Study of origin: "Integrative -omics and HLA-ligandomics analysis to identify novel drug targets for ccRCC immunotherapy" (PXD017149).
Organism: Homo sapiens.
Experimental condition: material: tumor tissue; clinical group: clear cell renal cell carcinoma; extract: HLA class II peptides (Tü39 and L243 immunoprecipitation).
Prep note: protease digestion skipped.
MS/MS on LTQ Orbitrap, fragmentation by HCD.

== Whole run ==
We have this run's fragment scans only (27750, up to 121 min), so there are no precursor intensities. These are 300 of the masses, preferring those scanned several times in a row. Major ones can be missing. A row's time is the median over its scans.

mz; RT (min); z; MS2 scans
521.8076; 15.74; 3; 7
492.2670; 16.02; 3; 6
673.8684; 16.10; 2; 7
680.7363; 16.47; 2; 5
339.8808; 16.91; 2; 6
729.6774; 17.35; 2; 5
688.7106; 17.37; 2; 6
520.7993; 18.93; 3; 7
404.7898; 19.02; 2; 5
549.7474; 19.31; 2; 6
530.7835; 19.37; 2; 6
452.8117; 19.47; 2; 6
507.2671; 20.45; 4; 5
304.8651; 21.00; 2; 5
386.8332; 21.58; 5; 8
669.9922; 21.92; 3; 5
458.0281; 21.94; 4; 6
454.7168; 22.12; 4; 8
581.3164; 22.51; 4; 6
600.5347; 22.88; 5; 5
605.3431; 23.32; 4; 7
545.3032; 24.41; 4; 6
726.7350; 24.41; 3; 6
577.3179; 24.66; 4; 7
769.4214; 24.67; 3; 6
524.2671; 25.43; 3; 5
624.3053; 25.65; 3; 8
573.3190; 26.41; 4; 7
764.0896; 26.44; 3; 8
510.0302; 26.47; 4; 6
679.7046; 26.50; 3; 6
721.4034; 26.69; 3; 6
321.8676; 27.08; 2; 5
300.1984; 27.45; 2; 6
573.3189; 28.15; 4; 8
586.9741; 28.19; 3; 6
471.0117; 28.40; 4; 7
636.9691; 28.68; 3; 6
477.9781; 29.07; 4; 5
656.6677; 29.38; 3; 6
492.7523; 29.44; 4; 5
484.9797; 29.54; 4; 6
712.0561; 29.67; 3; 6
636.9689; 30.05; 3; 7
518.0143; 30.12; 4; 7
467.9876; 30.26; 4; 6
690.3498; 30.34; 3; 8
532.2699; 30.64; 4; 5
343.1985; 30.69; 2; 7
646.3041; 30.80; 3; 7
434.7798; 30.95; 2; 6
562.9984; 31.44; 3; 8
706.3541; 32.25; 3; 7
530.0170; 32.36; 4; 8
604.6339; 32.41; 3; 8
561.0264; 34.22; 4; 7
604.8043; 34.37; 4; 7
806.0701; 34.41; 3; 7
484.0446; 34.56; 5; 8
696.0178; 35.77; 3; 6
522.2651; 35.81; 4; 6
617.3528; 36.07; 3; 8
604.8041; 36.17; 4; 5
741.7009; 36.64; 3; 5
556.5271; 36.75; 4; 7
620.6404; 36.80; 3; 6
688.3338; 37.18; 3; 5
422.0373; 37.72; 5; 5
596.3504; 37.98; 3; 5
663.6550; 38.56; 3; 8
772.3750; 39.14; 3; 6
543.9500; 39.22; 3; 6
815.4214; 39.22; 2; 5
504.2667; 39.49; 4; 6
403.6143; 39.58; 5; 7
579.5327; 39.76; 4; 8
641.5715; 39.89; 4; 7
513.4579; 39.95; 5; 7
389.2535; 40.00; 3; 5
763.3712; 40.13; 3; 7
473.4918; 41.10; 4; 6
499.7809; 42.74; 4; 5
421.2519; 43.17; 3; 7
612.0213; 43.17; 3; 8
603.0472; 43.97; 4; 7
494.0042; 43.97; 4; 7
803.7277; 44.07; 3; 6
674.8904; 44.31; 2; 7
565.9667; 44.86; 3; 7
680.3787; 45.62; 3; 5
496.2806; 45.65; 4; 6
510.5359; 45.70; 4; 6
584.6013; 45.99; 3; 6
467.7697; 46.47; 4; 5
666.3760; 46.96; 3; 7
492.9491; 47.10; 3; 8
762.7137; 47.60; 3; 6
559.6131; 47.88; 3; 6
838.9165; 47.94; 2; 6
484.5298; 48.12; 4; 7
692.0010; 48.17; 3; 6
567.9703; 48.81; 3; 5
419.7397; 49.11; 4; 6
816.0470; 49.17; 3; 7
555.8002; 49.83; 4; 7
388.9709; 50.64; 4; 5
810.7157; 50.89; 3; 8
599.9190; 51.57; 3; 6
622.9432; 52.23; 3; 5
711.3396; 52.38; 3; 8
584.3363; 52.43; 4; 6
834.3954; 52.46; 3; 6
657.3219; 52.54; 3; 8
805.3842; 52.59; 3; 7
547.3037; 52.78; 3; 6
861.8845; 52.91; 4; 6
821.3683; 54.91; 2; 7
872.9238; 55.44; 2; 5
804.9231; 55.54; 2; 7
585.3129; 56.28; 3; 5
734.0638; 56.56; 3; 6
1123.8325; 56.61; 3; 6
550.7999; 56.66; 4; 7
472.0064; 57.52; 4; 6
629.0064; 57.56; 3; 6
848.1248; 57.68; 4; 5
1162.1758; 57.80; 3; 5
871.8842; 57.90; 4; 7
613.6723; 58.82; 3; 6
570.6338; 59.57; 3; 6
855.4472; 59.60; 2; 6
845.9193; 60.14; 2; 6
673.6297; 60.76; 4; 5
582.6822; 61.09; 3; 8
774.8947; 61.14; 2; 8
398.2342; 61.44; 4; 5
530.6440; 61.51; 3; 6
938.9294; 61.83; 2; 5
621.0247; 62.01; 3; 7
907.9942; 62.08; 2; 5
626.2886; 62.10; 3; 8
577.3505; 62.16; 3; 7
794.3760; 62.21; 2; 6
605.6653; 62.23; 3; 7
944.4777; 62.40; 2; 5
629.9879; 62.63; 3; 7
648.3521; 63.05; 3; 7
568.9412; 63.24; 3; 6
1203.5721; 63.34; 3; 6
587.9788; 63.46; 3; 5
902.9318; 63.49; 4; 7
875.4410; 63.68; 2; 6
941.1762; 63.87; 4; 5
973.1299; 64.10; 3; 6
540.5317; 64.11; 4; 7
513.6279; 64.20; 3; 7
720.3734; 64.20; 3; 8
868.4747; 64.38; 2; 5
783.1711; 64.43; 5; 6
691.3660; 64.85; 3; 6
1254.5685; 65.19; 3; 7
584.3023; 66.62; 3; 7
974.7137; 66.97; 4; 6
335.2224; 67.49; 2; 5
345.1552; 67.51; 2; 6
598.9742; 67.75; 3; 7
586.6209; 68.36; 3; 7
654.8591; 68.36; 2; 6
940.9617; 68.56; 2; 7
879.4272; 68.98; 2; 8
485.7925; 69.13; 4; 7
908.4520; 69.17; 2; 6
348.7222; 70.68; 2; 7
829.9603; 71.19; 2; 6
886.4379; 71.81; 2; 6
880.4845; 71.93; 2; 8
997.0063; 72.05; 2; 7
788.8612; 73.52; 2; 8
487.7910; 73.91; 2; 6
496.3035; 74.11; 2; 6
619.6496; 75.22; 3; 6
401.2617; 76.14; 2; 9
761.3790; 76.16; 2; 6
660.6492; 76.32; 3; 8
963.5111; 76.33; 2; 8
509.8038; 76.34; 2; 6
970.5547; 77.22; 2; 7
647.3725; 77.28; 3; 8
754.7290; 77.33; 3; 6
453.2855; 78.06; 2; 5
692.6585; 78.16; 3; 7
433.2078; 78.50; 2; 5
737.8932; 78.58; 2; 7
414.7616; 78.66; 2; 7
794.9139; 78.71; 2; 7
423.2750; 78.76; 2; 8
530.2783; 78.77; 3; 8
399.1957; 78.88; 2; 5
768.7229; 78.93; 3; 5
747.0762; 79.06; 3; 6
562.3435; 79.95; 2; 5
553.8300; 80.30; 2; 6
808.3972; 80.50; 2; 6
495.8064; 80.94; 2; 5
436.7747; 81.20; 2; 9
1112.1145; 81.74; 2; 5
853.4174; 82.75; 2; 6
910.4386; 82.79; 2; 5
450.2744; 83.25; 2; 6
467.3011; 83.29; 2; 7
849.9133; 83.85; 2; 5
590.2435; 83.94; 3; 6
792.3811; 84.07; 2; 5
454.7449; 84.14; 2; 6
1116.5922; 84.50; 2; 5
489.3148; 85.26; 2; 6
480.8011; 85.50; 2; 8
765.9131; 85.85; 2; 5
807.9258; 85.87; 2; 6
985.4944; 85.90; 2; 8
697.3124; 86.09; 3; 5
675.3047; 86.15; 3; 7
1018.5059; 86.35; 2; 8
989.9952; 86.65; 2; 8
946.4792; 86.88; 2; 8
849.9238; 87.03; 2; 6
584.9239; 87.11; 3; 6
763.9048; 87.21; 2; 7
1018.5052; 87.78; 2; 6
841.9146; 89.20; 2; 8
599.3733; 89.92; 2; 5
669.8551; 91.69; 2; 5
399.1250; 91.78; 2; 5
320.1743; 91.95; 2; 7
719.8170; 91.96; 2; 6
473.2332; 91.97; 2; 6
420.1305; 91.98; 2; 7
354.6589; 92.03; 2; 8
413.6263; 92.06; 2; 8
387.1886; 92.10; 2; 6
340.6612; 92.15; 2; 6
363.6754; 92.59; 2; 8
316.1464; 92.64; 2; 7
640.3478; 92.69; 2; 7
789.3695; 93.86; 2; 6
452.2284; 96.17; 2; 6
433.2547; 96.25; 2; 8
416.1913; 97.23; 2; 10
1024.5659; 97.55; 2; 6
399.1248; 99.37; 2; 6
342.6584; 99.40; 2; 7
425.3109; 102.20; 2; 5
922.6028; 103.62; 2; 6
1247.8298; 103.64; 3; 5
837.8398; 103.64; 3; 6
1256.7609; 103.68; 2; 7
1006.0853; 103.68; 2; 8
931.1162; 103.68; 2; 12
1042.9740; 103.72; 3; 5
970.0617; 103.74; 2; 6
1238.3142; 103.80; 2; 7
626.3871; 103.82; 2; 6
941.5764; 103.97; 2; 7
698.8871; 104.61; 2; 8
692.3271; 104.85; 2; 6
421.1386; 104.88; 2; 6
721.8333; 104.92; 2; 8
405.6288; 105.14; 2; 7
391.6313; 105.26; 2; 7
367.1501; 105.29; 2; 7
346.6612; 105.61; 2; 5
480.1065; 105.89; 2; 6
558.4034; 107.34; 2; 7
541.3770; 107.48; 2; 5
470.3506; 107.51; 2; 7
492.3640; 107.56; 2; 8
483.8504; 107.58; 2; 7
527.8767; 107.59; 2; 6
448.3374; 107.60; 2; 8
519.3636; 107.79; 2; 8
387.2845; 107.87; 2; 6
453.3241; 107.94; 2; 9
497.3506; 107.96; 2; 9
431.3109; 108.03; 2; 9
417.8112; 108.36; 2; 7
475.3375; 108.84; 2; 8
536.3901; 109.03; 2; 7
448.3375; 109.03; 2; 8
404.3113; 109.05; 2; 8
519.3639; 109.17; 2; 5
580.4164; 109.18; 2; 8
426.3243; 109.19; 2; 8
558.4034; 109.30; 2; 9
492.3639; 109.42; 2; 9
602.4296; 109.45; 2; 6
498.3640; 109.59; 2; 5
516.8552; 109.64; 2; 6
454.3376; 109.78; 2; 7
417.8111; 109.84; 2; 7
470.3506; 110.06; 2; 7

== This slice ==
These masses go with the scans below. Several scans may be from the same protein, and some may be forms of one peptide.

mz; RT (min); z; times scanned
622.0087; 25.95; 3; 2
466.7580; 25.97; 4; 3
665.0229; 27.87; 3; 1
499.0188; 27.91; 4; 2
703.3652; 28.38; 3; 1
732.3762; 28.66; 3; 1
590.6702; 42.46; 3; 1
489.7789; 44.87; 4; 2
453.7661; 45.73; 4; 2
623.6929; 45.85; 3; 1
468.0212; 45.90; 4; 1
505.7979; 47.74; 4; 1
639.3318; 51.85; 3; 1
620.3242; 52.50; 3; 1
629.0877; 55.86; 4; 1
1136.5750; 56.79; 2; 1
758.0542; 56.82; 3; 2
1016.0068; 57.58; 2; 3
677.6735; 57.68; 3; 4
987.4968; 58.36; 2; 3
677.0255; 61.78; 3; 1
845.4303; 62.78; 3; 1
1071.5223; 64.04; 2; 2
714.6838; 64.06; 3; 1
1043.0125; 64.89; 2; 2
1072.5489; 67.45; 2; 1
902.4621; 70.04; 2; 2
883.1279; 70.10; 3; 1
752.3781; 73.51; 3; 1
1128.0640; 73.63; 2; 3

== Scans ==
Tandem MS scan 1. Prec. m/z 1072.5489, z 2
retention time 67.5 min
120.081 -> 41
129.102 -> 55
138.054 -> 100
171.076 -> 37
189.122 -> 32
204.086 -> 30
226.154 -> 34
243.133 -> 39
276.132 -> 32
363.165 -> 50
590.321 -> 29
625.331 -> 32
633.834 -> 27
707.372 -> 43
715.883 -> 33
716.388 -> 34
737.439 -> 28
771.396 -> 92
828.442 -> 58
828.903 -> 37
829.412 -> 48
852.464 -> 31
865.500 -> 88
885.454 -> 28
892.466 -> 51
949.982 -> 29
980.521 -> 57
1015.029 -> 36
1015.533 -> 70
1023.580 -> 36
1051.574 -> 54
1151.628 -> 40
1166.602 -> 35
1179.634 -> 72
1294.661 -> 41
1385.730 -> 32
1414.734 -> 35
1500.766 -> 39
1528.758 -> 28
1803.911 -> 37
Marked peaks:
120.081	imm F
189.122	y2
363.165	internal QSF
852.464	b8
885.454	b15++
949.982	b16++
980.521	b9
1015.029	y18++
1015.533	y18++ 13C
1166.602	b10
1294.661	b11
1500.766	a13
1528.758	b13
1803.911	y16
Putative peptide: DPKGNRIAQWQSFQLEGGL
Assignment confidence: 99%
Runners-up: n/a
Source protein: Alpha-2-macroglobulin (A2M, P01023)

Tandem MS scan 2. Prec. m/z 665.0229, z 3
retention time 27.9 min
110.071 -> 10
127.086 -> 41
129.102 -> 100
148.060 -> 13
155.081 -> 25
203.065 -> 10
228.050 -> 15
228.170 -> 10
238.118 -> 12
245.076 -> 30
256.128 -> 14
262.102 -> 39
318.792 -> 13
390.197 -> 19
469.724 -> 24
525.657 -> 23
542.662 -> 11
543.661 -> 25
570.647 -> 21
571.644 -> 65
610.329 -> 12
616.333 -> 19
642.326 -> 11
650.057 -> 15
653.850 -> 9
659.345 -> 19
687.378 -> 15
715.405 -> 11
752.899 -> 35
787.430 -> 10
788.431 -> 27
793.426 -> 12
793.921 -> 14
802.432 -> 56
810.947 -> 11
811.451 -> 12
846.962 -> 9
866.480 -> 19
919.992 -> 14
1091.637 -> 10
Marked peaks:
127.086	a2
148.060	y1
155.081	b2
228.170	internal VK
238.118	b3-H2O
245.076	y2-NH3
256.128	b3
262.102	y2
390.197	y3
659.345	p-NH3+++
687.378	b12++
752.899	b13++
793.426	b14-H2O++
793.921	b14-NH3++
802.432	b14++
866.480	b15++
919.992	y15++
Putative peptide: GPTQEFKKRTTVMVKNE
Assignment confidence: 90%
Runners-up: n/a
Source protein: Alpha-2-macroglobulin (A2M, P01023)

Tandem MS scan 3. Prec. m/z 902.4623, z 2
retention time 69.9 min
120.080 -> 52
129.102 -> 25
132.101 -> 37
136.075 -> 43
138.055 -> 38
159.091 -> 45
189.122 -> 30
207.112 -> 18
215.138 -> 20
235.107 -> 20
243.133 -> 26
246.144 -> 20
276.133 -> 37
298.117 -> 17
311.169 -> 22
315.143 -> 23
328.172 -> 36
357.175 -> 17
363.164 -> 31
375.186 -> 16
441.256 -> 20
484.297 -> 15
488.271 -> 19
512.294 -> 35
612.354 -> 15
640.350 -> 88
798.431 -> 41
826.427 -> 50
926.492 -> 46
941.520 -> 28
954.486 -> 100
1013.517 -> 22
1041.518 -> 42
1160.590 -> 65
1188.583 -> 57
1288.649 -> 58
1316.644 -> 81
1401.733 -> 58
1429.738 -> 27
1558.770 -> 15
Compared with scan 1, this peptide measures about 340.17 Da lighter. The peaks in common include that scan's y2. Shifted by that mass: scan 1's b8 to 512.294 (b5 here), b9 to 640.350 (b6 here), b10 to 826.427 (b7 here), b11 to 954.486 (b8 here), b13 to 1188.583 (b10 here).
Marked peaks:
120.080	imm F
132.101	y1
159.091	imm W
189.122	y2
207.112	internal SF-CO
215.138	internal LE-CO
235.107	internal SF
243.133	internal LE
246.144	y3
276.133	internal FQ
315.143	internal QW
328.172	b3
357.175	y4-H2O
363.164	internal QSF
375.186	y4
441.256	b4
484.297	a5
488.271	y5
512.294	b5
612.354	a6
640.350	b6
798.431	a7
826.427	b7
926.492	a8
954.486	b8
1013.517	a9
1041.518	b9
1160.590	a10
1188.583	b10
1288.649	a11
1316.644	b11
1401.733	a12
1429.738	b12
1558.770	b13
Putative peptide: GNRIAQWQSFQLEGGL
Assignment confidence: 99%
Runners-up: n/a
Source protein: Alpha-2-macroglobulin (A2M, P01023)

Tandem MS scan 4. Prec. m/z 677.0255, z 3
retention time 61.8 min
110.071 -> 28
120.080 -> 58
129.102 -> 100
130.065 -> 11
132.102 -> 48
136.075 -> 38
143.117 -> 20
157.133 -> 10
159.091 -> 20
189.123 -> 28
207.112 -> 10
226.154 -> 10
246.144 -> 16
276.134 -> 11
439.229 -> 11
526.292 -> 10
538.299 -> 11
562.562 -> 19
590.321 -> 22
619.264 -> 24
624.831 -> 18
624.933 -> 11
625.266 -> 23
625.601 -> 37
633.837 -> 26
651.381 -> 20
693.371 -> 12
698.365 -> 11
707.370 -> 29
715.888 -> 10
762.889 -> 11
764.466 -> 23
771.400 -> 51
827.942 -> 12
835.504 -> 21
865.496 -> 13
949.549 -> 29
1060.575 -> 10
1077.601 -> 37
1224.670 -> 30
Against scan 1, the neutral mass is about 115.03 Da lighter. Shared peaks include that scan's y2. Shifted by that mass, divided by the ion's charge: scan 1's b9 to 865.496 (b8 here), b15++ to 827.942 (b14++ here).
Marked peaks:
120.080	imm F
132.102	y1
159.091	imm W
189.123	y2
226.154	b2
246.144	y3
276.134	internal FQ
526.292	b9++
590.321	b10++
624.831	b11-H2O++
633.837	b11++
698.365	b12-H2O++
707.370	b12++
762.889	b13-NH3++
771.400	b13++
827.942	b14++
865.496	b8
Putative peptide: PKGNRIAQWQSFQLEGGL
Assignment confidence: 99%
Runners-up: n/a
Source protein: Alpha-2-macroglobulin (A2M, P01023)

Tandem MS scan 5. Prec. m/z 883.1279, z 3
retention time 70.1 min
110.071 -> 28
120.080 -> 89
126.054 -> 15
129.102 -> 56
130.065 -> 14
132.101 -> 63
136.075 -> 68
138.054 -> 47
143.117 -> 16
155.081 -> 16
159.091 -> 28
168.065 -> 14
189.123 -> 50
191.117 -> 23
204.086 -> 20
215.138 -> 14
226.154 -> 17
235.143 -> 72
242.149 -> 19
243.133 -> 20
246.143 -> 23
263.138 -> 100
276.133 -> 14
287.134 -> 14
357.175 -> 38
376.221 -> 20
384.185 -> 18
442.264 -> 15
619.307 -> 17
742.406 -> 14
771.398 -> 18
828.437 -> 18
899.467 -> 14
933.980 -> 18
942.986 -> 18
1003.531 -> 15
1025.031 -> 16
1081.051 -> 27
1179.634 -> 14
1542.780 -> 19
Against scan 4, this peptide measures about 618.31 Da heavier. Recurring here: scan 4's y1, y2 and y3. Moved by the same mass, divided by the ion's charge: scan 4's b10++ to 899.467 (b15++ here), b11++ to 942.986 (b16++ here).
Marked peaks:
120.080	imm F
132.101	y1
136.075	imm Y
159.091	imm W
189.123	y2
215.138	internal LE-CO
226.154	internal PK
235.143	a2
242.149	internal IQ
243.133	internal LE
246.143	y3
263.138	b2
276.133	internal FQ
357.175	y4-H2O
376.221	b3
619.307	b5
742.406	b13++
899.467	b15++
933.980	b16-H2O++
942.986	b16++
Putative peptide: VYIQDPKGNRIAQWQSFQLEGGL
Assignment confidence: 90%
Runners-up: n/a
Source protein: Alpha-2-macroglobulin (A2M, P01023)

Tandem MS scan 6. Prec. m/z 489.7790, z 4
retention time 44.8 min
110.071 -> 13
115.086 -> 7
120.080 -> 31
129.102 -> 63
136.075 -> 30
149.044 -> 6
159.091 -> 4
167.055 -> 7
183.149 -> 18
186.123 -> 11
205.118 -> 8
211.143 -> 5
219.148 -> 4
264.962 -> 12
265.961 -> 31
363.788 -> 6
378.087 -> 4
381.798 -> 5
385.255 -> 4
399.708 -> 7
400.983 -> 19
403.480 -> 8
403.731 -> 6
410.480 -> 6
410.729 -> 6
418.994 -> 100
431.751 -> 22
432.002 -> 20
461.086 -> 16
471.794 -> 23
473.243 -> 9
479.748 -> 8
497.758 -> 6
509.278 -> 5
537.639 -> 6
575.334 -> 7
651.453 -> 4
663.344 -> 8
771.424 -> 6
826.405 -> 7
Marked peaks:
120.080	imm F
136.075	imm Y
186.123	b2
205.118	y2
385.255	b4
663.344	b6
771.424	b13++
826.405	b7
Putative peptide: GKKAYDYFQAKKIPIVS
Assignment confidence: 90%
Runners-up: n/a
Source protein: Na(+)/H(+) exchange regulatory cofactor NHE-RF3 (PDZK1, Q5T2W1) (or a close relative)

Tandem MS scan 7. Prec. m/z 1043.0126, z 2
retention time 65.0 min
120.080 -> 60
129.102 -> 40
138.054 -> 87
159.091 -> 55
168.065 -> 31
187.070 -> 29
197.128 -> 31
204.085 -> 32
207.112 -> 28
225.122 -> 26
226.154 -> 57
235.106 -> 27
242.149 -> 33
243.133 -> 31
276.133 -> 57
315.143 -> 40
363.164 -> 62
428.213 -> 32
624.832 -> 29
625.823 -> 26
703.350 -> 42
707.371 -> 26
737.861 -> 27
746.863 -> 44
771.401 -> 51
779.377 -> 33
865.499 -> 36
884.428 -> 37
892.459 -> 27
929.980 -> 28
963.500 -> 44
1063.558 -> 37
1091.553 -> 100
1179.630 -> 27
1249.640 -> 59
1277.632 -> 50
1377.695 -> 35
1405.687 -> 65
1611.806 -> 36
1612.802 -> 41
Marked peaks:
120.080	imm F
159.091	imm W
187.070	y2-H2O
207.112	internal SF-CO
225.122	internal LE-H2O
226.154	internal PK
235.106	internal SF
242.149	internal QL
243.133	internal LE
276.133	internal FQ
315.143	internal QW
363.164	internal QSF
428.213	y4-H2O
703.350	b12++
737.861	b13-H2O++
746.863	b13++
779.377	b7
884.428	b15++
892.459	b8
929.980	y16++
963.500	b9
1063.558	a10
1091.553	b10
1249.640	a11
1277.632	b11
1377.695	a12
1405.687	b12
Putative peptide: [Gln->pyro-Glu]-QDPKGNRIAQWQSFQLEG
Assignment confidence: 99%
Runners-up: n/a
Source protein: Alpha-2-macroglobulin (A2M, P01023)

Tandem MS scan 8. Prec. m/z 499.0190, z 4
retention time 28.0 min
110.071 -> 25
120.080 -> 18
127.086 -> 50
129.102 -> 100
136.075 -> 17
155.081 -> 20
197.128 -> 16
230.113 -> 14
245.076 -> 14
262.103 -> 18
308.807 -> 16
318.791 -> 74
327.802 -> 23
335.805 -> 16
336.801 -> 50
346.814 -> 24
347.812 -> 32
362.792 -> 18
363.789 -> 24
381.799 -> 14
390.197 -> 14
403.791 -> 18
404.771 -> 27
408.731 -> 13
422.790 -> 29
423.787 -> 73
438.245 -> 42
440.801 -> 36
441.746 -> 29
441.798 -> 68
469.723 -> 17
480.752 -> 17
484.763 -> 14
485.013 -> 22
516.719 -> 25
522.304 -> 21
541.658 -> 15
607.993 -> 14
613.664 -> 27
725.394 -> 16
The same neutral mass as scan 2, at another charge and at about the same time. Shared peaks include scan 2's b2, y2 and y3.
Marked peaks:
120.080	imm F
127.086	a2
155.081	b2
245.076	y2-NH3
262.103	y2
390.197	y3
484.763	y16++++
485.013	y16++++ 13C
613.664	y15+++
Putative peptide: GPTQEFKKRTTVMVKNE
Assignment confidence: 60%
Runners-up: n/a
Source protein: Alpha-2-macroglobulin (A2M, P01023), if the peptide is right

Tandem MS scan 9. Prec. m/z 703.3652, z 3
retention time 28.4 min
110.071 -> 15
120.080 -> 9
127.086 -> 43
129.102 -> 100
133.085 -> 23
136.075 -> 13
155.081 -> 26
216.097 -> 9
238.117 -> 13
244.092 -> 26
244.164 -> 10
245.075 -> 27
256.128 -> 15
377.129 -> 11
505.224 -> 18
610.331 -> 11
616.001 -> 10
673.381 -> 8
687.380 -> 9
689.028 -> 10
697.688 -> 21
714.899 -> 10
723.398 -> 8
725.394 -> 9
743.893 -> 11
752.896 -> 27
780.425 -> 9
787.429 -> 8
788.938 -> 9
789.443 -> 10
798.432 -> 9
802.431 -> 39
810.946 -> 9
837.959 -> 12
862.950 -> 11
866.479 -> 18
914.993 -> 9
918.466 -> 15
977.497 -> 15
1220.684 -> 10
Against scan 2, the neutral mass is about 115.03 Da heavier. Recurring here: that scan's b2, b3, b12++, b13++, b14++ and b15++. Shifted by that mass, divided by the ion's charge: that scan's y2 to 377.129 (y3 here), y3 to 505.224 (y4 here), y15++ to 977.497 (y16++ here).
Marked peaks:
120.080	imm F
127.086	a2
155.081	b2
216.097	internal NE-CO
238.117	b3-H2O
244.092	internal NE
245.075	y2-H2O
256.128	b3
377.129	y3
505.224	y4
687.380	b12++
697.688	p-NH3+++
743.893	b13-H2O++
752.896	b13++
798.432	y13++
802.431	b14++
862.950	y14++
866.479	b15++
914.993	b16-NH3++
918.466	y15-NH3++
977.497	y16++
Putative peptide: GPTQEFKKRTTVMVKNED
Assignment confidence: 90%
Runners-up: n/a
Source protein: Alpha-2-macroglobulin (A2M, P01023)

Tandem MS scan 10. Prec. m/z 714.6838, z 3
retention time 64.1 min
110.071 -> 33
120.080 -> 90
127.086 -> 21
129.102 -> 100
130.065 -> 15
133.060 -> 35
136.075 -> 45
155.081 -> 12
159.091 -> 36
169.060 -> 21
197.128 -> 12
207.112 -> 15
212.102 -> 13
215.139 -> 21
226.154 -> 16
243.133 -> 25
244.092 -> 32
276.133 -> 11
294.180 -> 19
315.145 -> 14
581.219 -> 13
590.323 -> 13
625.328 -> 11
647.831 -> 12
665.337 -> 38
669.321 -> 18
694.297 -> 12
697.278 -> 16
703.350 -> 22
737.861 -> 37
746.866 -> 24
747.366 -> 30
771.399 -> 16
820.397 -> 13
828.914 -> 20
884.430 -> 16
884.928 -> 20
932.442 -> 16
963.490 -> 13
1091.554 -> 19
Relative to scan 7, the neutral mass is about 57.02 Da heavier. The peaks in common include that scan's b9, b10, b12++, b13++ and b15++.
Marked peaks:
120.080	imm F
133.060	y2
159.091	imm W
244.092	y3-H2O
703.350	b12++
737.861	b13-H2O++
746.866	b13++
747.366	b13++ 13C
820.397	b14++
884.430	b15++
884.928	b15++ 13C
963.490	b9
1091.554	b10
Putative peptide: [Gln->pyro-Glu]-QDPKGNRIAQWQSFQLEGG
Assignment confidence: 90%
Runners-up: n/a
Source protein: Alpha-2-macroglobulin (A2M, P01023)

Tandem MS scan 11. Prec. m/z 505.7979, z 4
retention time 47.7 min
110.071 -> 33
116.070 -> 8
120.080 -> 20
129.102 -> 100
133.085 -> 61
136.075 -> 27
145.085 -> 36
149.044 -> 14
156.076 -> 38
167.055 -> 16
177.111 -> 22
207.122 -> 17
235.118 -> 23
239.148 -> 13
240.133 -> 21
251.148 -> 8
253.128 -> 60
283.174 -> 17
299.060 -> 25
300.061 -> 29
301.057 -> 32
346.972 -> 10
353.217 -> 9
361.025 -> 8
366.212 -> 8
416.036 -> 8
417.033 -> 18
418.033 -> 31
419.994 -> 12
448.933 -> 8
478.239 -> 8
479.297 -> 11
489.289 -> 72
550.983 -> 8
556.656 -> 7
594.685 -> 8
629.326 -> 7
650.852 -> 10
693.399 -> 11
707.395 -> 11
Marked peaks:
110.071	imm H
120.080	imm F
156.076	y1
177.111	b3++
235.118	y2-H2O
240.133	b2
253.128	y2
353.217	b3
366.212	y3
479.297	y4
556.656	y14+++
650.852	b11++
707.395	b12++
Putative peptide: [Gln->pyro-Glu]-QKIQFKRETASLKLLPH
Assignment confidence: 99%
Runners-up: n/a
Source protein: Na(+)/H(+) exchange regulatory cofactor NHE-RF3 (PDZK1, Q5T2W1) (or a close relative)

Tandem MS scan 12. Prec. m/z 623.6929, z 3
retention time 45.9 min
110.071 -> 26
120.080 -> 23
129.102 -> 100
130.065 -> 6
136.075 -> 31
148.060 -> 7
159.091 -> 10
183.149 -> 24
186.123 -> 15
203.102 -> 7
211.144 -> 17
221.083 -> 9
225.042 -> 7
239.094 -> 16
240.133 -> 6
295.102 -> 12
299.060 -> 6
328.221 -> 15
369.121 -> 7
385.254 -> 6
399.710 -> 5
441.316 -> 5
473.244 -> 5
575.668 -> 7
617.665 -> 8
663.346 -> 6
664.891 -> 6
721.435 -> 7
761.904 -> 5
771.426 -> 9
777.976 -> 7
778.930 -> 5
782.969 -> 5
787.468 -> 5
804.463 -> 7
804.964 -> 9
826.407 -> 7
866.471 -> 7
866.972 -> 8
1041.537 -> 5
Compared with scan 6, the neutral mass is about 87.03 Da lighter. Recurring here: scan 6's b2, b4, b6, b7 and b13++.
Marked peaks:
120.080	imm F
136.075	imm Y
186.123	b2
328.221	y3
385.254	b4
441.316	internal AKKI
663.346	b6
771.426	b13++
826.407	b7
Putative peptide: GKKAYDYFQAKKIPIV
Assignment confidence: 90%
Runners-up: n/a
Source protein: Na(+)/H(+) exchange regulatory cofactor NHE-RF3 (PDZK1, Q5T2W1) (or a close relative)

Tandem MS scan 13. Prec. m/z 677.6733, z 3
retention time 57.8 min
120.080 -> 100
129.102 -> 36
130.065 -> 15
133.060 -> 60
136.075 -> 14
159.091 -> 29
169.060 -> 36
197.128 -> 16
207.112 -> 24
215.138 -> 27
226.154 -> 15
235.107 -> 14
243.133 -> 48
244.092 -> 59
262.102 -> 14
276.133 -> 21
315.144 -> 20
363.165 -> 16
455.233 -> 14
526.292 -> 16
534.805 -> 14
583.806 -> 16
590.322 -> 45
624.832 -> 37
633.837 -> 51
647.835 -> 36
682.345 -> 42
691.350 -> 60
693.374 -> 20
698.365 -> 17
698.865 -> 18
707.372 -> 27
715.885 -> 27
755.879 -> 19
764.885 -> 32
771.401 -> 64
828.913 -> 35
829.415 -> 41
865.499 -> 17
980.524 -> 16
Compared with scan 10, this peptide measures about 111.03 Da lighter. The peaks in common include scan 10's y2. Moved by the same mass, divided by the ion's charge: that scan's b10 to 980.524 (b9 here), b12++ to 647.835 (b11++ here), b13++ to 691.350 (b12++ here), b14++ to 764.885 (b13++ here), b15++ to 828.913 (b14++ here).
Marked peaks:
120.080	imm F
133.060	y2
159.091	imm W
207.112	internal SF-CO
215.138	internal LE-CO
226.154	internal PK
235.107	internal SF
243.133	internal LE
244.092	y3-H2O
262.102	y3
276.133	internal FQ
315.144	internal QW
363.165	internal QSF
583.806	b10++
647.835	b11++
682.345	b12-H2O++
691.350	b12++
755.879	b13-H2O++
764.885	b13++
828.913	b14++
829.415	b14++ 13C
980.524	b9
Putative peptide: DPKGNRIAQWQSFQLEGG
Assignment confidence: 90%
Runners-up: n/a
Source protein: Alpha-2-macroglobulin (A2M, P01023)

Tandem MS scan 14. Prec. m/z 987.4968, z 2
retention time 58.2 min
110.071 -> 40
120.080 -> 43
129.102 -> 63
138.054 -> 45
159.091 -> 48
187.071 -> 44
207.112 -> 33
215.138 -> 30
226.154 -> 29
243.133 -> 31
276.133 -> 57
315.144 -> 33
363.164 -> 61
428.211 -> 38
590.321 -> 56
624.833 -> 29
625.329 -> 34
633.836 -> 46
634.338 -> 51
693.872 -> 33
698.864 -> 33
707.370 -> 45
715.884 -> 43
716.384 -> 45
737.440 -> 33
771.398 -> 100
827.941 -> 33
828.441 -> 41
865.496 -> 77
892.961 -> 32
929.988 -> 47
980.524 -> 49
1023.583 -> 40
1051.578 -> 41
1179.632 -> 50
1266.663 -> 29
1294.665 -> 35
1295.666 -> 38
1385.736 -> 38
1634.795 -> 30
Compared with scan 1, the neutral mass is about 170.10 Da lighter. Shared peaks include that scan's b9 and b11. Moved by the same mass, divided by the ion's charge: that scan's y18++ to 929.988 (y16++ here).
Marked peaks:
120.080	imm F
159.091	imm W
187.071	y2-H2O
428.211	y4-H2O
929.988	y16++
980.524	b9
1266.663	a11
1294.665	b11
1295.666	b11 13C
Putative peptide: DPKGNRIAQWQSFQLEG
Assignment confidence: 60%
Runners-up: n/a
Source protein: Alpha-2-macroglobulin (A2M, P01023), if the peptide is right

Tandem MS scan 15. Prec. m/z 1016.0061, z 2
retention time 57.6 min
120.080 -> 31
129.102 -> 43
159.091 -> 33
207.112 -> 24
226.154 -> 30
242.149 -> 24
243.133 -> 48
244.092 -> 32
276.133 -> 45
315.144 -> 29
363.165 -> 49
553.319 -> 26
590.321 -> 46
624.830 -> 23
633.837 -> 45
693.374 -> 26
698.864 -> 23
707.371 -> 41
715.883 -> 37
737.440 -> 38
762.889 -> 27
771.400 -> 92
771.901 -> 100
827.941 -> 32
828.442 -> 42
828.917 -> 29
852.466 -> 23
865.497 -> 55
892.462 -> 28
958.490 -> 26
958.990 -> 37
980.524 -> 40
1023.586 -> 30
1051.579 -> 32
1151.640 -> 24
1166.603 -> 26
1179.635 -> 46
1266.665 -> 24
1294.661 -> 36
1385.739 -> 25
Compared with scan 1, the neutral mass is about 113.09 Da lighter. Shared peaks include that scan's b8, b9, b10 and b11. Shifted by that mass, divided by the ion's charge: that scan's b15++ to 828.917 (b14++ here), y18++ to 958.490 (y17++ here).
Marked peaks:
120.080	imm F
159.091	imm W
244.092	y3-H2O
828.917	b14++
852.466	b8
958.490	y17++
958.990	y17++ 13C
980.524	b9
1166.603	b10
1266.665	a11
1294.661	b11
Putative peptide: DPKGNRIAQWQSFQLEGG
Assignment confidence: 90%
Runners-up: n/a
Source protein: Alpha-2-macroglobulin (A2M, P01023)

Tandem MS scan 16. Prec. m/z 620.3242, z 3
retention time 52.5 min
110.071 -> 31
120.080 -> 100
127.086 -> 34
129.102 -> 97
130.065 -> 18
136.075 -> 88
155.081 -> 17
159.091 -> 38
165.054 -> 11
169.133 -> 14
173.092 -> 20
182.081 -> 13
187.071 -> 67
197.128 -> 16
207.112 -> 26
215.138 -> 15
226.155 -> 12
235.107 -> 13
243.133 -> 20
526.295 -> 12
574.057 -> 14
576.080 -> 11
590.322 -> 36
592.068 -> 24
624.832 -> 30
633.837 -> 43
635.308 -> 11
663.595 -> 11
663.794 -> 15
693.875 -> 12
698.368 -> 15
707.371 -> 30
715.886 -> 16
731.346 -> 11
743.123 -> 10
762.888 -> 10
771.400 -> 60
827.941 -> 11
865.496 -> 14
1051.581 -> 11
Relative to scan 4, the neutral mass is about 170.10 Da lighter. Recurring here: that scan's b2, b8, b9++, b10++, b11++, b12++, b13++ and b14++.
Marked peaks:
120.080	imm F
159.091	imm W
187.071	y2-H2O
207.112	internal SF-CO
215.138	internal LE-CO
226.155	b2
235.107	internal SF
243.133	internal LE
526.295	b9++
590.322	b10++
624.832	b11-H2O++
633.837	b11++
698.368	b12-H2O++
707.371	b12++
762.888	b13-NH3++
771.400	b13++
827.941	b14++
865.496	b8
1051.581	b9
Putative peptide: PKGNRIAQWQSFQLEG
Assignment confidence: 99%
Runners-up: n/a
Source protein: Alpha-2-macroglobulin (A2M, P01023)

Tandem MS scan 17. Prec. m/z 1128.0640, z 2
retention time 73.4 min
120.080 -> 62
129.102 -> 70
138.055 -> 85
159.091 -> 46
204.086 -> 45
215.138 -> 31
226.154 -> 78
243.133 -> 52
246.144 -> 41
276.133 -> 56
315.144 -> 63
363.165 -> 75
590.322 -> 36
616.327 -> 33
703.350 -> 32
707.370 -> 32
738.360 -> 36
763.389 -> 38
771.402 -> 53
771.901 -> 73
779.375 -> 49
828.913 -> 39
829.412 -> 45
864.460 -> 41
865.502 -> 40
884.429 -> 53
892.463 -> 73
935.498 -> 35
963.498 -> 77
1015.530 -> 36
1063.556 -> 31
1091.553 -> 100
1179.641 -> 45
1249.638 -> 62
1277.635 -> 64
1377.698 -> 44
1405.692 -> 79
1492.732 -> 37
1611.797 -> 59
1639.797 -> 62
Compared with scan 10, the neutral mass is about 113.08 Da heavier. Shared peaks include that scan's b9, b10, b12++ and b15++. Shifted by that mass: scan 10's y2 to 246.144 (y3 here).
Marked peaks:
120.080	imm F
159.091	imm W
215.138	internal LE-CO
226.154	internal PK
243.133	internal LE
246.144	y3
276.133	internal FQ
315.144	internal QW
363.165	internal QSF
616.327	y6
703.350	b12++
738.360	b13-NH3++
763.389	y7
779.375	b7
864.460	a8
884.429	b15++
892.463	b8
935.498	a9
963.498	b9
1063.556	a10
1091.553	b10
1249.638	a11
1277.635	b11
1377.698	a12
1405.692	b12
1492.732	b13
1611.797	a14
1639.797	b14
Putative peptide: [Gln->pyro-Glu]-QDPKGNRIAQWQSFQLEGGL
Assignment confidence: 99%
Runners-up: n/a
Source protein: Alpha-2-macroglobulin (A2M, P01023)

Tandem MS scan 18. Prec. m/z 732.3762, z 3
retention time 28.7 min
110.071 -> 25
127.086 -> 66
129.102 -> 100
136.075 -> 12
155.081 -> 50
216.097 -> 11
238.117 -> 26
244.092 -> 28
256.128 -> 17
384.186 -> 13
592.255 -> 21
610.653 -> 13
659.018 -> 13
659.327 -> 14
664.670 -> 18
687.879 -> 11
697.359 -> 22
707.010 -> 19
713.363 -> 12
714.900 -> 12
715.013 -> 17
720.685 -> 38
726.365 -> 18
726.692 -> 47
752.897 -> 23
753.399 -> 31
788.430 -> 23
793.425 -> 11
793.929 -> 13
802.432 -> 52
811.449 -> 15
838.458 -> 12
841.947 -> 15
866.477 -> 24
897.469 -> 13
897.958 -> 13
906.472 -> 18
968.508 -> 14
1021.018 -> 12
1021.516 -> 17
Against scan 9, the neutral mass is about 87.03 Da heavier. The peaks in common include scan 9's b2, b3, b13++, b14++ and b15++. Moved by the same mass, divided by the ion's charge: scan 9's y4 to 592.255 (y5 here), y13++ to 841.947 (y14++ here), y14++ to 906.472 (y15++ here), y16++ to 1021.018 (y17++ here).
Marked peaks:
127.086	a2
155.081	b2
216.097	internal NE-CO
238.117	b3-H2O
244.092	internal NE
256.128	b3
384.186	b4
592.255	y5
713.363	y18+++
726.365	p-H2O+++
726.692	p-NH3+++
752.897	b13++
753.399	b13++ 13C
793.425	b14-H2O++
793.929	b14-H2O++ 13C
802.432	b14++
841.947	y14++
866.477	b15++
897.958	y15-NH3++
906.472	y15++
1021.018	y17++
1021.516	y17++ 13C
Putative peptide: GPTQEFKKRTTVMVKNEDS
Assignment confidence: 90%
Runners-up: n/a
Source protein: Alpha-2-macroglobulin (A2M, P01023)

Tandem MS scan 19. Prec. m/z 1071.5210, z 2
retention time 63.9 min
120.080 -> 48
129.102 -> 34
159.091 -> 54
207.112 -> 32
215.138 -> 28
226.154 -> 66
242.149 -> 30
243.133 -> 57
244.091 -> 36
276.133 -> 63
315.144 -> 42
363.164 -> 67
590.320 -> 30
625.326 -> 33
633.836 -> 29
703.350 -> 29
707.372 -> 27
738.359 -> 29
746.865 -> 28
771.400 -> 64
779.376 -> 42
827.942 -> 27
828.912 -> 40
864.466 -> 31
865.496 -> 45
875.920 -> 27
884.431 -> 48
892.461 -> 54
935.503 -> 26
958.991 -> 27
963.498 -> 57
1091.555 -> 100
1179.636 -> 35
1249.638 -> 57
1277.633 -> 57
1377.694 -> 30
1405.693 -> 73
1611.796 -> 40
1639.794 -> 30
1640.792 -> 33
The same neutral mass as scan 10, at another charge and at about the same time. Shared peaks include that scan's b9, b10, b12++, b13++ and b15++.
Marked peaks:
120.080	imm F
159.091	imm W
215.138	internal LE-CO
226.154	internal PK
242.149	internal QL
243.133	internal LE
244.091	y3-H2O
276.133	internal FQ
315.144	internal QW
363.164	internal QSF
703.350	b12++
738.359	b13-NH3++
746.865	b13++
779.376	b7
864.466	a8
875.920	b15-NH3++
884.431	b15++
892.461	b8
935.503	a9
963.498	b9
1091.555	b10
1249.638	a11
1277.633	b11
1377.694	a12
1405.693	b12
1611.796	a14
1639.794	b14
1640.792	b14 13C
Putative peptide: [Gln->pyro-Glu]-QDPKGNRIAQWQSFQLEGG
Assignment confidence: 99%
Runners-up: n/a
Source protein: Alpha-2-macroglobulin (A2M, P01023)

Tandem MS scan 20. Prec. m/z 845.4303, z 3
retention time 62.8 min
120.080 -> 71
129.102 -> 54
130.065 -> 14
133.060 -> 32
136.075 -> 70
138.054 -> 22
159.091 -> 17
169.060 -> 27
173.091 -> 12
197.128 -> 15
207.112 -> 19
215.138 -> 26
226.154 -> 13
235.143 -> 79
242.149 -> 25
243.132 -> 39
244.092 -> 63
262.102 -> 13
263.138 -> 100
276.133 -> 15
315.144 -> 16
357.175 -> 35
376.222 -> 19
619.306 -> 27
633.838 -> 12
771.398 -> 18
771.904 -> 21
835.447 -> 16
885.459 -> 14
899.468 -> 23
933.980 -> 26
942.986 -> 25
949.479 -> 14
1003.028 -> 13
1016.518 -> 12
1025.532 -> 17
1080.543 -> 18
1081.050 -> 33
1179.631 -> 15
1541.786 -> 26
Relative to scan 5, this peptide measures about 113.09 Da lighter. Shared peaks include scan 5's b2, b3, b5, b15++ and b16++.
Marked peaks:
120.080	imm F
133.060	y2
136.075	imm Y
159.091	imm W
215.138	internal LE-CO
226.154	internal PK
235.143	a2
242.149	internal IQ
243.132	internal LE
244.092	y3-H2O
262.102	y3
263.138	b2
276.133	internal FQ
315.144	internal QW
357.175	y4-H2O
376.222	b3
619.306	b5
835.447	b14++
899.468	b15++
933.980	b16-H2O++
942.986	b16++
949.479	y17-H2O++
1016.518	b17++
1080.543	b18++
1081.050	b18++ 13C
Putative peptide: VYIQDPKGNRIAQWQSFQLEGG
Assignment confidence: 90%
Runners-up: n/a
Source protein: Alpha-2-macroglobulin (A2M, P01023)

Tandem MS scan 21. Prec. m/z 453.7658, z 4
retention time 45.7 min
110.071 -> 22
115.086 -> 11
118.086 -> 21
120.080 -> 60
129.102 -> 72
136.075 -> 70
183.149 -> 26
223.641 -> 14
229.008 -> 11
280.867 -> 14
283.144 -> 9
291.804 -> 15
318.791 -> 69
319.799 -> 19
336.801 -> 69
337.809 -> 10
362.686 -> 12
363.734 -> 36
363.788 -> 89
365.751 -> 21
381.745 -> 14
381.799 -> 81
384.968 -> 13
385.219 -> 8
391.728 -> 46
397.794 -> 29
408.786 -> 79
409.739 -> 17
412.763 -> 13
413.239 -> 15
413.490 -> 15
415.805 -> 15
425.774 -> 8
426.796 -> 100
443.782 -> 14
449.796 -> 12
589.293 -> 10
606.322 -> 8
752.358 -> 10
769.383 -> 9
Marked peaks:
118.086	y1
120.080	imm F
129.102	b2++
136.075	imm Y
589.293	b5-NH3
606.322	b5
752.358	b6-NH3
769.383	b6
Putative peptide: KKAYDYFQAKKIPIV
Assignment confidence: 90%
Runners-up: n/a
Source protein: Na(+)/H(+) exchange regulatory cofactor NHE-RF3 (PDZK1, Q5T2W1) (or a close relative)

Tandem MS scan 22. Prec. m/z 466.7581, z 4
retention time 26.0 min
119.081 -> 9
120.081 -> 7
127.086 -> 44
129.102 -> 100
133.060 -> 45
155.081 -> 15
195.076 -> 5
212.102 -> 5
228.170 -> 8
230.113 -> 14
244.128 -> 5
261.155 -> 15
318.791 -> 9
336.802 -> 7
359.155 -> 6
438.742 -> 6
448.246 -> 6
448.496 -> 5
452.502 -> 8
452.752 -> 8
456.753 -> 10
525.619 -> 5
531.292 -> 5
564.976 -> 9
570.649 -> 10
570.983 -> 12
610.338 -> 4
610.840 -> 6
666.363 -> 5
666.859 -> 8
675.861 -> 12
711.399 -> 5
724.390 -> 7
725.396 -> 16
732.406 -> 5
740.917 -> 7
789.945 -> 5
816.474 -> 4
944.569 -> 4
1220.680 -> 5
Relative to scan 2, this peptide measures about 129.04 Da lighter. Recurring here: that scan's b2. Shifted by that mass: scan 2's y2 to 133.060 (y1 here), y3 to 261.155 (y2 here).
Marked peaks:
120.081	imm F
127.086	a2
133.060	y1
155.081	b2
244.128	y2-NH3
261.155	y2
359.155	internal TQE
452.502	y15++++
452.752	y15++++ 13C
570.649	y14+++
570.983	y14+++ 13C
732.406	y12-NH3++
740.917	y12++
Putative peptide: GPTQEFKKRTTVMVKN
Assignment confidence: 90%
Runners-up: n/a
Source protein: Alpha-2-macroglobulin (A2M, P01023)

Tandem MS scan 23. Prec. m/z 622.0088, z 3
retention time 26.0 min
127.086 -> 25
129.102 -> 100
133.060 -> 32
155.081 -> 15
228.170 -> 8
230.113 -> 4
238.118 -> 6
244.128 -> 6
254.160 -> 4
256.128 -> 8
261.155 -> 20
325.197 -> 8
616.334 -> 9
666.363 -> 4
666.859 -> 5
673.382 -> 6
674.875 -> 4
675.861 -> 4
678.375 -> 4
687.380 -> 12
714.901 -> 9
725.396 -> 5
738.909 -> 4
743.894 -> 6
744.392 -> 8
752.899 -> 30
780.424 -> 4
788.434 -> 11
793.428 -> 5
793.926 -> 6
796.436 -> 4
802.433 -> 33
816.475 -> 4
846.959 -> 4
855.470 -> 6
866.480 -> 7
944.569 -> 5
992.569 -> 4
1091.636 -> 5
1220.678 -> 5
Same neutral mass as scan 22, at another charge and at about the same time. Shared peaks include that scan's b2, y1 and y2.
Marked peaks:
127.086	a2
133.060	y1
155.081	b2
228.170	internal VK
230.113	internal TQ
238.118	b3-H2O
244.128	y2-NH3
256.128	b3
261.155	y2
616.334	p-NH3+++
678.375	b12-H2O++
687.380	b12++
743.894	b13-H2O++
744.392	b13-NH3++
752.899	b13++
793.428	b14-H2O++
793.926	b14-NH3++
796.436	y13-NH3++
802.433	b14++
846.959	y14-NH3++
855.470	y14++
866.480	b15++
Putative peptide: GPTQEFKKRTTVMVKN
Assignment confidence: 90%
Runners-up: n/a
Source protein: Alpha-2-macroglobulin (A2M, P01023)

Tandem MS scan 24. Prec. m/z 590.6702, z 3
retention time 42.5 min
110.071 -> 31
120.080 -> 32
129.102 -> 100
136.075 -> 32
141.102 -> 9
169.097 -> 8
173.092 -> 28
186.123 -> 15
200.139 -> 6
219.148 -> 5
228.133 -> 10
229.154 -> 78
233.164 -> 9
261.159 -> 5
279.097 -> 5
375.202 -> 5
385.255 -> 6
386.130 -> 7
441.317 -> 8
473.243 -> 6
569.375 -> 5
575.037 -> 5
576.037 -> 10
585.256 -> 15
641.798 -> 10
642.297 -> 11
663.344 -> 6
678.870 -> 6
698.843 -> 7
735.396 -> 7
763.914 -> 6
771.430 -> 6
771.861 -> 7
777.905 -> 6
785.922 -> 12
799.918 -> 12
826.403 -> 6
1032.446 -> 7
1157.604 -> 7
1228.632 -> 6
Compared with scan 12, this peptide measures about 99.07 Da lighter. Recurring here: that scan's b2, b4, b6, b7 and b13++. Moved by the same mass: that scan's y3 to 229.154 (y2 here).
Marked peaks:
120.080	imm F
136.075	imm Y
169.097	b2-NH3
186.123	b2
229.154	y2
385.255	b4
441.317	internal AKKI
663.344	b6
771.430	b13++
826.403	b7
Putative peptide: GKKAYDYFQAKKIPI
Assignment confidence: 90%
Runners-up: n/a
Source protein: Na(+)/H(+) exchange regulatory cofactor NHE-RF3 (PDZK1, Q5T2W1) (or a close relative)

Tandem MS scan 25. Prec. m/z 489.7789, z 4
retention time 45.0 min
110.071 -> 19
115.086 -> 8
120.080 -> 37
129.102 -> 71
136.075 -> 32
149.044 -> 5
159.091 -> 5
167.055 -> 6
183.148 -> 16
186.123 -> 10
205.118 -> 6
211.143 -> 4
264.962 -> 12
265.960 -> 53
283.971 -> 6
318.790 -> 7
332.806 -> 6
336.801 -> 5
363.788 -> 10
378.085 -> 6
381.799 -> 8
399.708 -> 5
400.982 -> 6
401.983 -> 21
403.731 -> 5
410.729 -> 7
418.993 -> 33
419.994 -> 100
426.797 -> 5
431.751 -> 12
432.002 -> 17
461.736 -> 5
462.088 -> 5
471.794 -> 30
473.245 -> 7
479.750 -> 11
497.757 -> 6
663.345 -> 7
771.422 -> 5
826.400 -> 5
Same precursor as scan 6 and at about the same time. The peaks in common include scan 6's b2, b6, b7, b13++ and y2.
Marked peaks:
120.080	imm F
136.075	imm Y
186.123	b2
205.118	y2
663.345	b6
771.422	b13++
826.400	b7
Putative peptide: GKKAYDYFQAKKIPIVS
Assignment confidence: 90%
Runners-up: n/a
Source protein: Na(+)/H(+) exchange regulatory cofactor NHE-RF3 (PDZK1, Q5T2W1) (or a close relative)

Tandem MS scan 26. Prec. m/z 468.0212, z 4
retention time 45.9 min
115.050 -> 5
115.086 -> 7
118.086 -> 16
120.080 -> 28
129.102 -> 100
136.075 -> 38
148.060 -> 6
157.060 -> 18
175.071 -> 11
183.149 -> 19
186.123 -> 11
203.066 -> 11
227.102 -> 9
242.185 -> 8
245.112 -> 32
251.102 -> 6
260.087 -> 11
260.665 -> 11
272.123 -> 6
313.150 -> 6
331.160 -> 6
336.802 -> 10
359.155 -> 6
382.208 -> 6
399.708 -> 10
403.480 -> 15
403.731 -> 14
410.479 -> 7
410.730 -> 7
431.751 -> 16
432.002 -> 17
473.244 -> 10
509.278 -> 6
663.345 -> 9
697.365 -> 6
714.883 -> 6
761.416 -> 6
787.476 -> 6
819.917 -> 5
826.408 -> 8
The same neutral mass as scan 12, in a different charge state and at about the same time. Shared peaks include that scan's b2, b6 and b7.
Marked peaks:
118.086	y1
120.080	imm F
136.075	imm Y
186.123	b2
663.345	b6
714.883	b12++
826.408	b7
Putative peptide: GKKAYDYFQAKKIPIV
Assignment confidence: 90%
Runners-up: n/a
Source protein: Na(+)/H(+) exchange regulatory cofactor NHE-RF3 (PDZK1, Q5T2W1) (or a close relative)

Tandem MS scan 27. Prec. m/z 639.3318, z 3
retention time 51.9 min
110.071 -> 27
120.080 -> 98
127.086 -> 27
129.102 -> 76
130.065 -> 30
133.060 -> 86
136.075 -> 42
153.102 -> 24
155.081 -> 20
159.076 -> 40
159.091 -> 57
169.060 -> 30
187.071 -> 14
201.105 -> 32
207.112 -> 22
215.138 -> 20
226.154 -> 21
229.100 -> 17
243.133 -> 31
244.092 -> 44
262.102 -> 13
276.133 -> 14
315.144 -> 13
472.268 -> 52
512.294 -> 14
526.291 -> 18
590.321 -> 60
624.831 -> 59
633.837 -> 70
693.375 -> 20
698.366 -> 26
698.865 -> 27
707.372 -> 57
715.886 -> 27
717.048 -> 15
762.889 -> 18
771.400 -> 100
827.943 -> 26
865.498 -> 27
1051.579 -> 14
Compared with scan 16, this peptide measures about 57.02 Da heavier. Recurring here: that scan's b8, b9, b9++, b10++, b11++, b12++, b13++ and b14++.
Marked peaks:
120.080	imm F
133.060	y2
159.076	internal EG-CO
159.091	imm W
169.060	internal EG-H2O
187.071	internal EG
215.138	internal LE-CO
226.154	b2
243.133	internal LE
244.092	y3-H2O
262.102	y3
276.133	internal FQ
315.144	internal QW
526.291	b9++
590.321	b10++
624.831	b11-H2O++
633.837	b11++
698.366	b12-H2O++
698.865	b12-H2O++ 13C
707.372	b12++
762.889	b13-NH3++
771.400	b13++
827.943	b14++
865.498	b8
1051.579	b9
Putative peptide: PKGNRIAQWQSFQLEGG
Assignment confidence: 99%
Runners-up: n/a
Source protein: Alpha-2-macroglobulin (A2M, P01023)

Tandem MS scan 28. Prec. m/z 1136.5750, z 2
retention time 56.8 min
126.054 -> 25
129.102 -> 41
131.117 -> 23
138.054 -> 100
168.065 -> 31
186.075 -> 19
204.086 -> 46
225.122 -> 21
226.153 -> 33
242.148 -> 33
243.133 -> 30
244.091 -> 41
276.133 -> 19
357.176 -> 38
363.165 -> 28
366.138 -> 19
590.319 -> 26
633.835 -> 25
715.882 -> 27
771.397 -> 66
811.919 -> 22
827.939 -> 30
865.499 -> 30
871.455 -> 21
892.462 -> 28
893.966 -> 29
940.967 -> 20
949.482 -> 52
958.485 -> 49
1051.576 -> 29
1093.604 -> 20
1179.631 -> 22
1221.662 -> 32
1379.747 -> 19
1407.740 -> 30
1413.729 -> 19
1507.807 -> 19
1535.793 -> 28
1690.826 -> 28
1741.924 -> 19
Relative to scan 13, the neutral mass is about 241.14 Da heavier. Moved by the same mass, divided by the ion's charge: scan 13's b9 to 1221.662 (b11 here), b12++ to 811.919 (b14++ here), b14++ to 949.482 (b16++ here).
Marked peaks:
225.122	b2-NH3
242.148	b2
244.091	y3-H2O
357.176	b3
363.165	internal QSF
811.919	b14++
892.462	b8-NH3
940.967	b16-NH3++
949.482	b16++
958.485	y17++
1093.604	b10
1221.662	b11
1379.747	a12
1407.740	b12
1507.807	a13
1535.793	b13
1690.826	y15
Putative peptide: IQDPKGNRIAQWQSFQLEGG
Assignment confidence: 90%
Runners-up: n/a
Source protein: Alpha-2-macroglobulin (A2M, P01023)

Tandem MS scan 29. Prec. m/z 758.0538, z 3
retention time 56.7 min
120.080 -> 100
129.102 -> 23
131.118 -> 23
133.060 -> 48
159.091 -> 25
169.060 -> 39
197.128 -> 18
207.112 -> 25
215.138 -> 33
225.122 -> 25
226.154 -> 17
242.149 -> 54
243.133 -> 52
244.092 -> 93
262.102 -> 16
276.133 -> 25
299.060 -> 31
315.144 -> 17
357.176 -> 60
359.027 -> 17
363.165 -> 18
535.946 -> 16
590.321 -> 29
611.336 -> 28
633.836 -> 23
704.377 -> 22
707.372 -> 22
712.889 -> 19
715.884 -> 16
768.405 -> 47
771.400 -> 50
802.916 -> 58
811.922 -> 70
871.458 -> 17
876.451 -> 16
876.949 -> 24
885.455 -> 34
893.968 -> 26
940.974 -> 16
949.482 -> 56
Same neutral mass as scan 28, in a different charge state and at about the same time. Shared peaks include that scan's b2, b3, b14++ and b16++.
Marked peaks:
120.080	imm F
133.060	y2
159.091	imm W
215.138	internal LE-CO
225.122	b2-NH3
226.154	internal PK
242.149	b2
243.133	internal LE
244.092	y3-H2O
262.102	y3
276.133	internal FQ
315.144	internal QW
357.176	b3
363.165	internal QSF
611.336	b11++
704.377	b12++
768.405	b13++
802.916	b14-H2O++
811.922	b14++
876.451	b15-H2O++
876.949	b15-NH3++
885.455	b15++
940.974	b16-NH3++
949.482	b16++
Putative peptide: IQDPKGNRIAQWQSFQLEGG
Assignment confidence: 99%
Runners-up: n/a
Source protein: Alpha-2-macroglobulin (A2M, P01023)

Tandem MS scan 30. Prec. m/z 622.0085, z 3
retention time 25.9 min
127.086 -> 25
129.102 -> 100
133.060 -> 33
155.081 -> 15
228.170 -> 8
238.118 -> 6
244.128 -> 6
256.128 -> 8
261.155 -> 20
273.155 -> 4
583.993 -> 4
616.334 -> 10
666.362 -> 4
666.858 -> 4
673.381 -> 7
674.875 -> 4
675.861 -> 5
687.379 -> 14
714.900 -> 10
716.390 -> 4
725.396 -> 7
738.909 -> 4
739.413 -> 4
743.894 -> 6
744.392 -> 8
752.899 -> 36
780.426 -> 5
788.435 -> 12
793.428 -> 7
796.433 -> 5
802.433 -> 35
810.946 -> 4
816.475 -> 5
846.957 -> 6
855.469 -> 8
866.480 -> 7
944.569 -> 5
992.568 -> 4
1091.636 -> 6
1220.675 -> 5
The same neutral mass as scan 22, at another charge and at about the same time. Recurring here: that scan's b2, y1 and y2.
Marked peaks:
127.086	a2
133.060	y1
155.081	b2
228.170	internal VK
238.118	b3-H2O
244.128	y2-NH3
256.128	b3
261.155	y2
616.334	p-NH3+++
687.379	b12++
743.894	b13-H2O++
744.392	b13-NH3++
752.899	b13++
793.428	b14-H2O++
796.433	y13-NH3++
802.433	b14++
846.957	y14-NH3++
855.469	y14++
866.480	b15++
Putative peptide: GPTQEFKKRTTVMVKN
Assignment confidence: 90%
Runners-up: n/a
Source protein: Alpha-2-macroglobulin (A2M, P01023)

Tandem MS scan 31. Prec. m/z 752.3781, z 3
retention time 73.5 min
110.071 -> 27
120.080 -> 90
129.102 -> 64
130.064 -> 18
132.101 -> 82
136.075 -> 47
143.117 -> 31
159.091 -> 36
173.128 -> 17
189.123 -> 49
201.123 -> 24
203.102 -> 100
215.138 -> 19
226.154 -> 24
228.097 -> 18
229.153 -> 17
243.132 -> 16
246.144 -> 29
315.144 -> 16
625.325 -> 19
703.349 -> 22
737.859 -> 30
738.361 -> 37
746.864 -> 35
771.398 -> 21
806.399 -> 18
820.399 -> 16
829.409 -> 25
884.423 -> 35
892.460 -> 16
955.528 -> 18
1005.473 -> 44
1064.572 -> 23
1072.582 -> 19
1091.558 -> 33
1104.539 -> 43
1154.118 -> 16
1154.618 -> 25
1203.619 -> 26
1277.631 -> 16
Same neutral mass as scan 17, at another charge and at about the same time. Recurring here: scan 17's b8, b10, b11, b12++, b15++ and y3.
Marked peaks:
120.080	imm F
132.101	y1
159.091	imm W
189.123	y2
215.138	internal LE-CO
226.154	internal PK
243.132	internal LE
246.144	y3
315.144	internal QW
703.349	b12++
737.859	b13-H2O++
738.361	b13-H2O++ 13C
746.864	b13++
820.399	b14++
884.423	b15++
892.460	b8
1091.558	b10
1277.631	b11
Putative peptide: [Gln->pyro-Glu]-QDPKGNRIAQWQSFQLEGGL
Assignment confidence: 99%
Runners-up: n/a
Source protein: Alpha-2-macroglobulin (A2M, P01023)

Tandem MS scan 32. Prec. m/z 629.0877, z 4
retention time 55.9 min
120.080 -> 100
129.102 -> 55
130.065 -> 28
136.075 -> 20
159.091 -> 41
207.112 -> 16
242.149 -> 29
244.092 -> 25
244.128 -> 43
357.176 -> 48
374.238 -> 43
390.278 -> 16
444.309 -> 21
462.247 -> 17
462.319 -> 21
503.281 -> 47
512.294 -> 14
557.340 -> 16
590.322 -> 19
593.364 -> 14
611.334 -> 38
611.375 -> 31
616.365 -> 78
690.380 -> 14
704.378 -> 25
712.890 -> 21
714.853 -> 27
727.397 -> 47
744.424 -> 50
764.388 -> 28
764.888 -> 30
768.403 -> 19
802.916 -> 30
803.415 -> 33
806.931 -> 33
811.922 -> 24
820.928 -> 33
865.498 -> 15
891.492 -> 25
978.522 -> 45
Compared with scan 29, the neutral mass is about 241.18 Da heavier. The peaks in common include that scan's b2, b3, b11++, b12++, b13++ and b14++. Shifted by that mass: that scan's y2 to 374.238 (y4 here), y3 to 503.281 (y5 here).
Marked peaks:
120.080	imm F
129.102	y1-H2O
159.091	imm W
242.149	b2
244.092	internal QD
357.176	b3
374.238	y4
503.281	y5
611.334	b11++
616.365	y6
704.378	b12++
727.397	y7-NH3
744.424	y7
768.403	b13++
802.916	y14++
803.415	b14-NH3++
811.922	b14++
891.492	y8
978.522	y9
Putative peptide: IQDPKGNRIAQWQSFQLEGGLK
Assignment confidence: 99%
Runners-up: n/a
Source protein: Alpha-2-macroglobulin (A2M, P01023)

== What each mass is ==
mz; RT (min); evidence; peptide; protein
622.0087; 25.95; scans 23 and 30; GPTQEFKKRTTVMVKN; A2M
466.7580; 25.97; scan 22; GPTQEFKKRTTVMVKN; A2M
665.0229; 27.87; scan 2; GPTQEFKKRTTVMVKNE; A2M
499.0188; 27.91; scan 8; GPTQEFKKRTTVMVKNE (uncertain); A2M, if the peptide is right
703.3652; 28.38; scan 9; GPTQEFKKRTTVMVKNED; A2M
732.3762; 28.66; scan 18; GPTQEFKKRTTVMVKNEDS; A2M
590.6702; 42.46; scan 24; GKKAYDYFQAKKIPI; PDZK1 (or a close relative)
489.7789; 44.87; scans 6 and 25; GKKAYDYFQAKKIPIVS; PDZK1 (or a close relative)
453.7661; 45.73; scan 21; KKAYDYFQAKKIPIV; PDZK1 (or a close relative)
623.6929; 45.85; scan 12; GKKAYDYFQAKKIPIV; PDZK1 (or a close relative)
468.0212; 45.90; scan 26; GKKAYDYFQAKKIPIV; PDZK1 (or a close relative)
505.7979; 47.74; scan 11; [Gln->pyro-Glu]-QKIQFKRETASLKLLPH; PDZK1 (or a close relative)
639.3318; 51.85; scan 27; PKGNRIAQWQSFQLEGG; A2M
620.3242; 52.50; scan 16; PKGNRIAQWQSFQLEG; A2M
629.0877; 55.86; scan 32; IQDPKGNRIAQWQSFQLEGGLK; A2M
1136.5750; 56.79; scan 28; IQDPKGNRIAQWQSFQLEGG; A2M
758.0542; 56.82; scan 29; IQDPKGNRIAQWQSFQLEGG; A2M
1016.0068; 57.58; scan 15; DPKGNRIAQWQSFQLEGG; A2M
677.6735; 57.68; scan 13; DPKGNRIAQWQSFQLEGG; A2M
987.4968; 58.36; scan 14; DPKGNRIAQWQSFQLEG (uncertain); A2M, if the peptide is right
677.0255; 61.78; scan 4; PKGNRIAQWQSFQLEGGL; A2M
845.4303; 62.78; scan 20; VYIQDPKGNRIAQWQSFQLEGG; A2M
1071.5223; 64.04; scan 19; [Gln->pyro-Glu]-QDPKGNRIAQWQSFQLEGG; A2M
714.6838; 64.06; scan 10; [Gln->pyro-Glu]-QDPKGNRIAQWQSFQLEGG; A2M
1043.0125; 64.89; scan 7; [Gln->pyro-Glu]-QDPKGNRIAQWQSFQLEG; A2M
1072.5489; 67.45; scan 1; DPKGNRIAQWQSFQLEGGL; A2M
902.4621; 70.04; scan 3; GNRIAQWQSFQLEGGL; A2M
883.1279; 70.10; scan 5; VYIQDPKGNRIAQWQSFQLEGGL; A2M
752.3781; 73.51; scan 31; [Gln->pyro-Glu]-QDPKGNRIAQWQSFQLEGGL; A2M
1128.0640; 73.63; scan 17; [Gln->pyro-Glu]-QDPKGNRIAQWQSFQLEGGL; A2M

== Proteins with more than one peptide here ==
- Scans 1, 2, 3, 4, 5, 7, 9, 10, 13, 15, 16, 17, 18, 19, 20, 22, 23, 27, 28, 29, 30, 31 and 32: 17 peptides of Alpha-2-macroglobulin (A2M, P01023). These scans cover residues 109-127 and 165-188 of its 1474 residues. Scans 8 and 14 may belong here too.
- Scans 6, 11, 12, 21, 24, 25 and 26: 5 peptides of Na(+)/H(+) exchange regulatory cofactor NHE-RF3 (PDZK1, Q5T2W1). These scans cover residues 223-239 and 456-472 of its 519 residues. Each could also come from a close relative.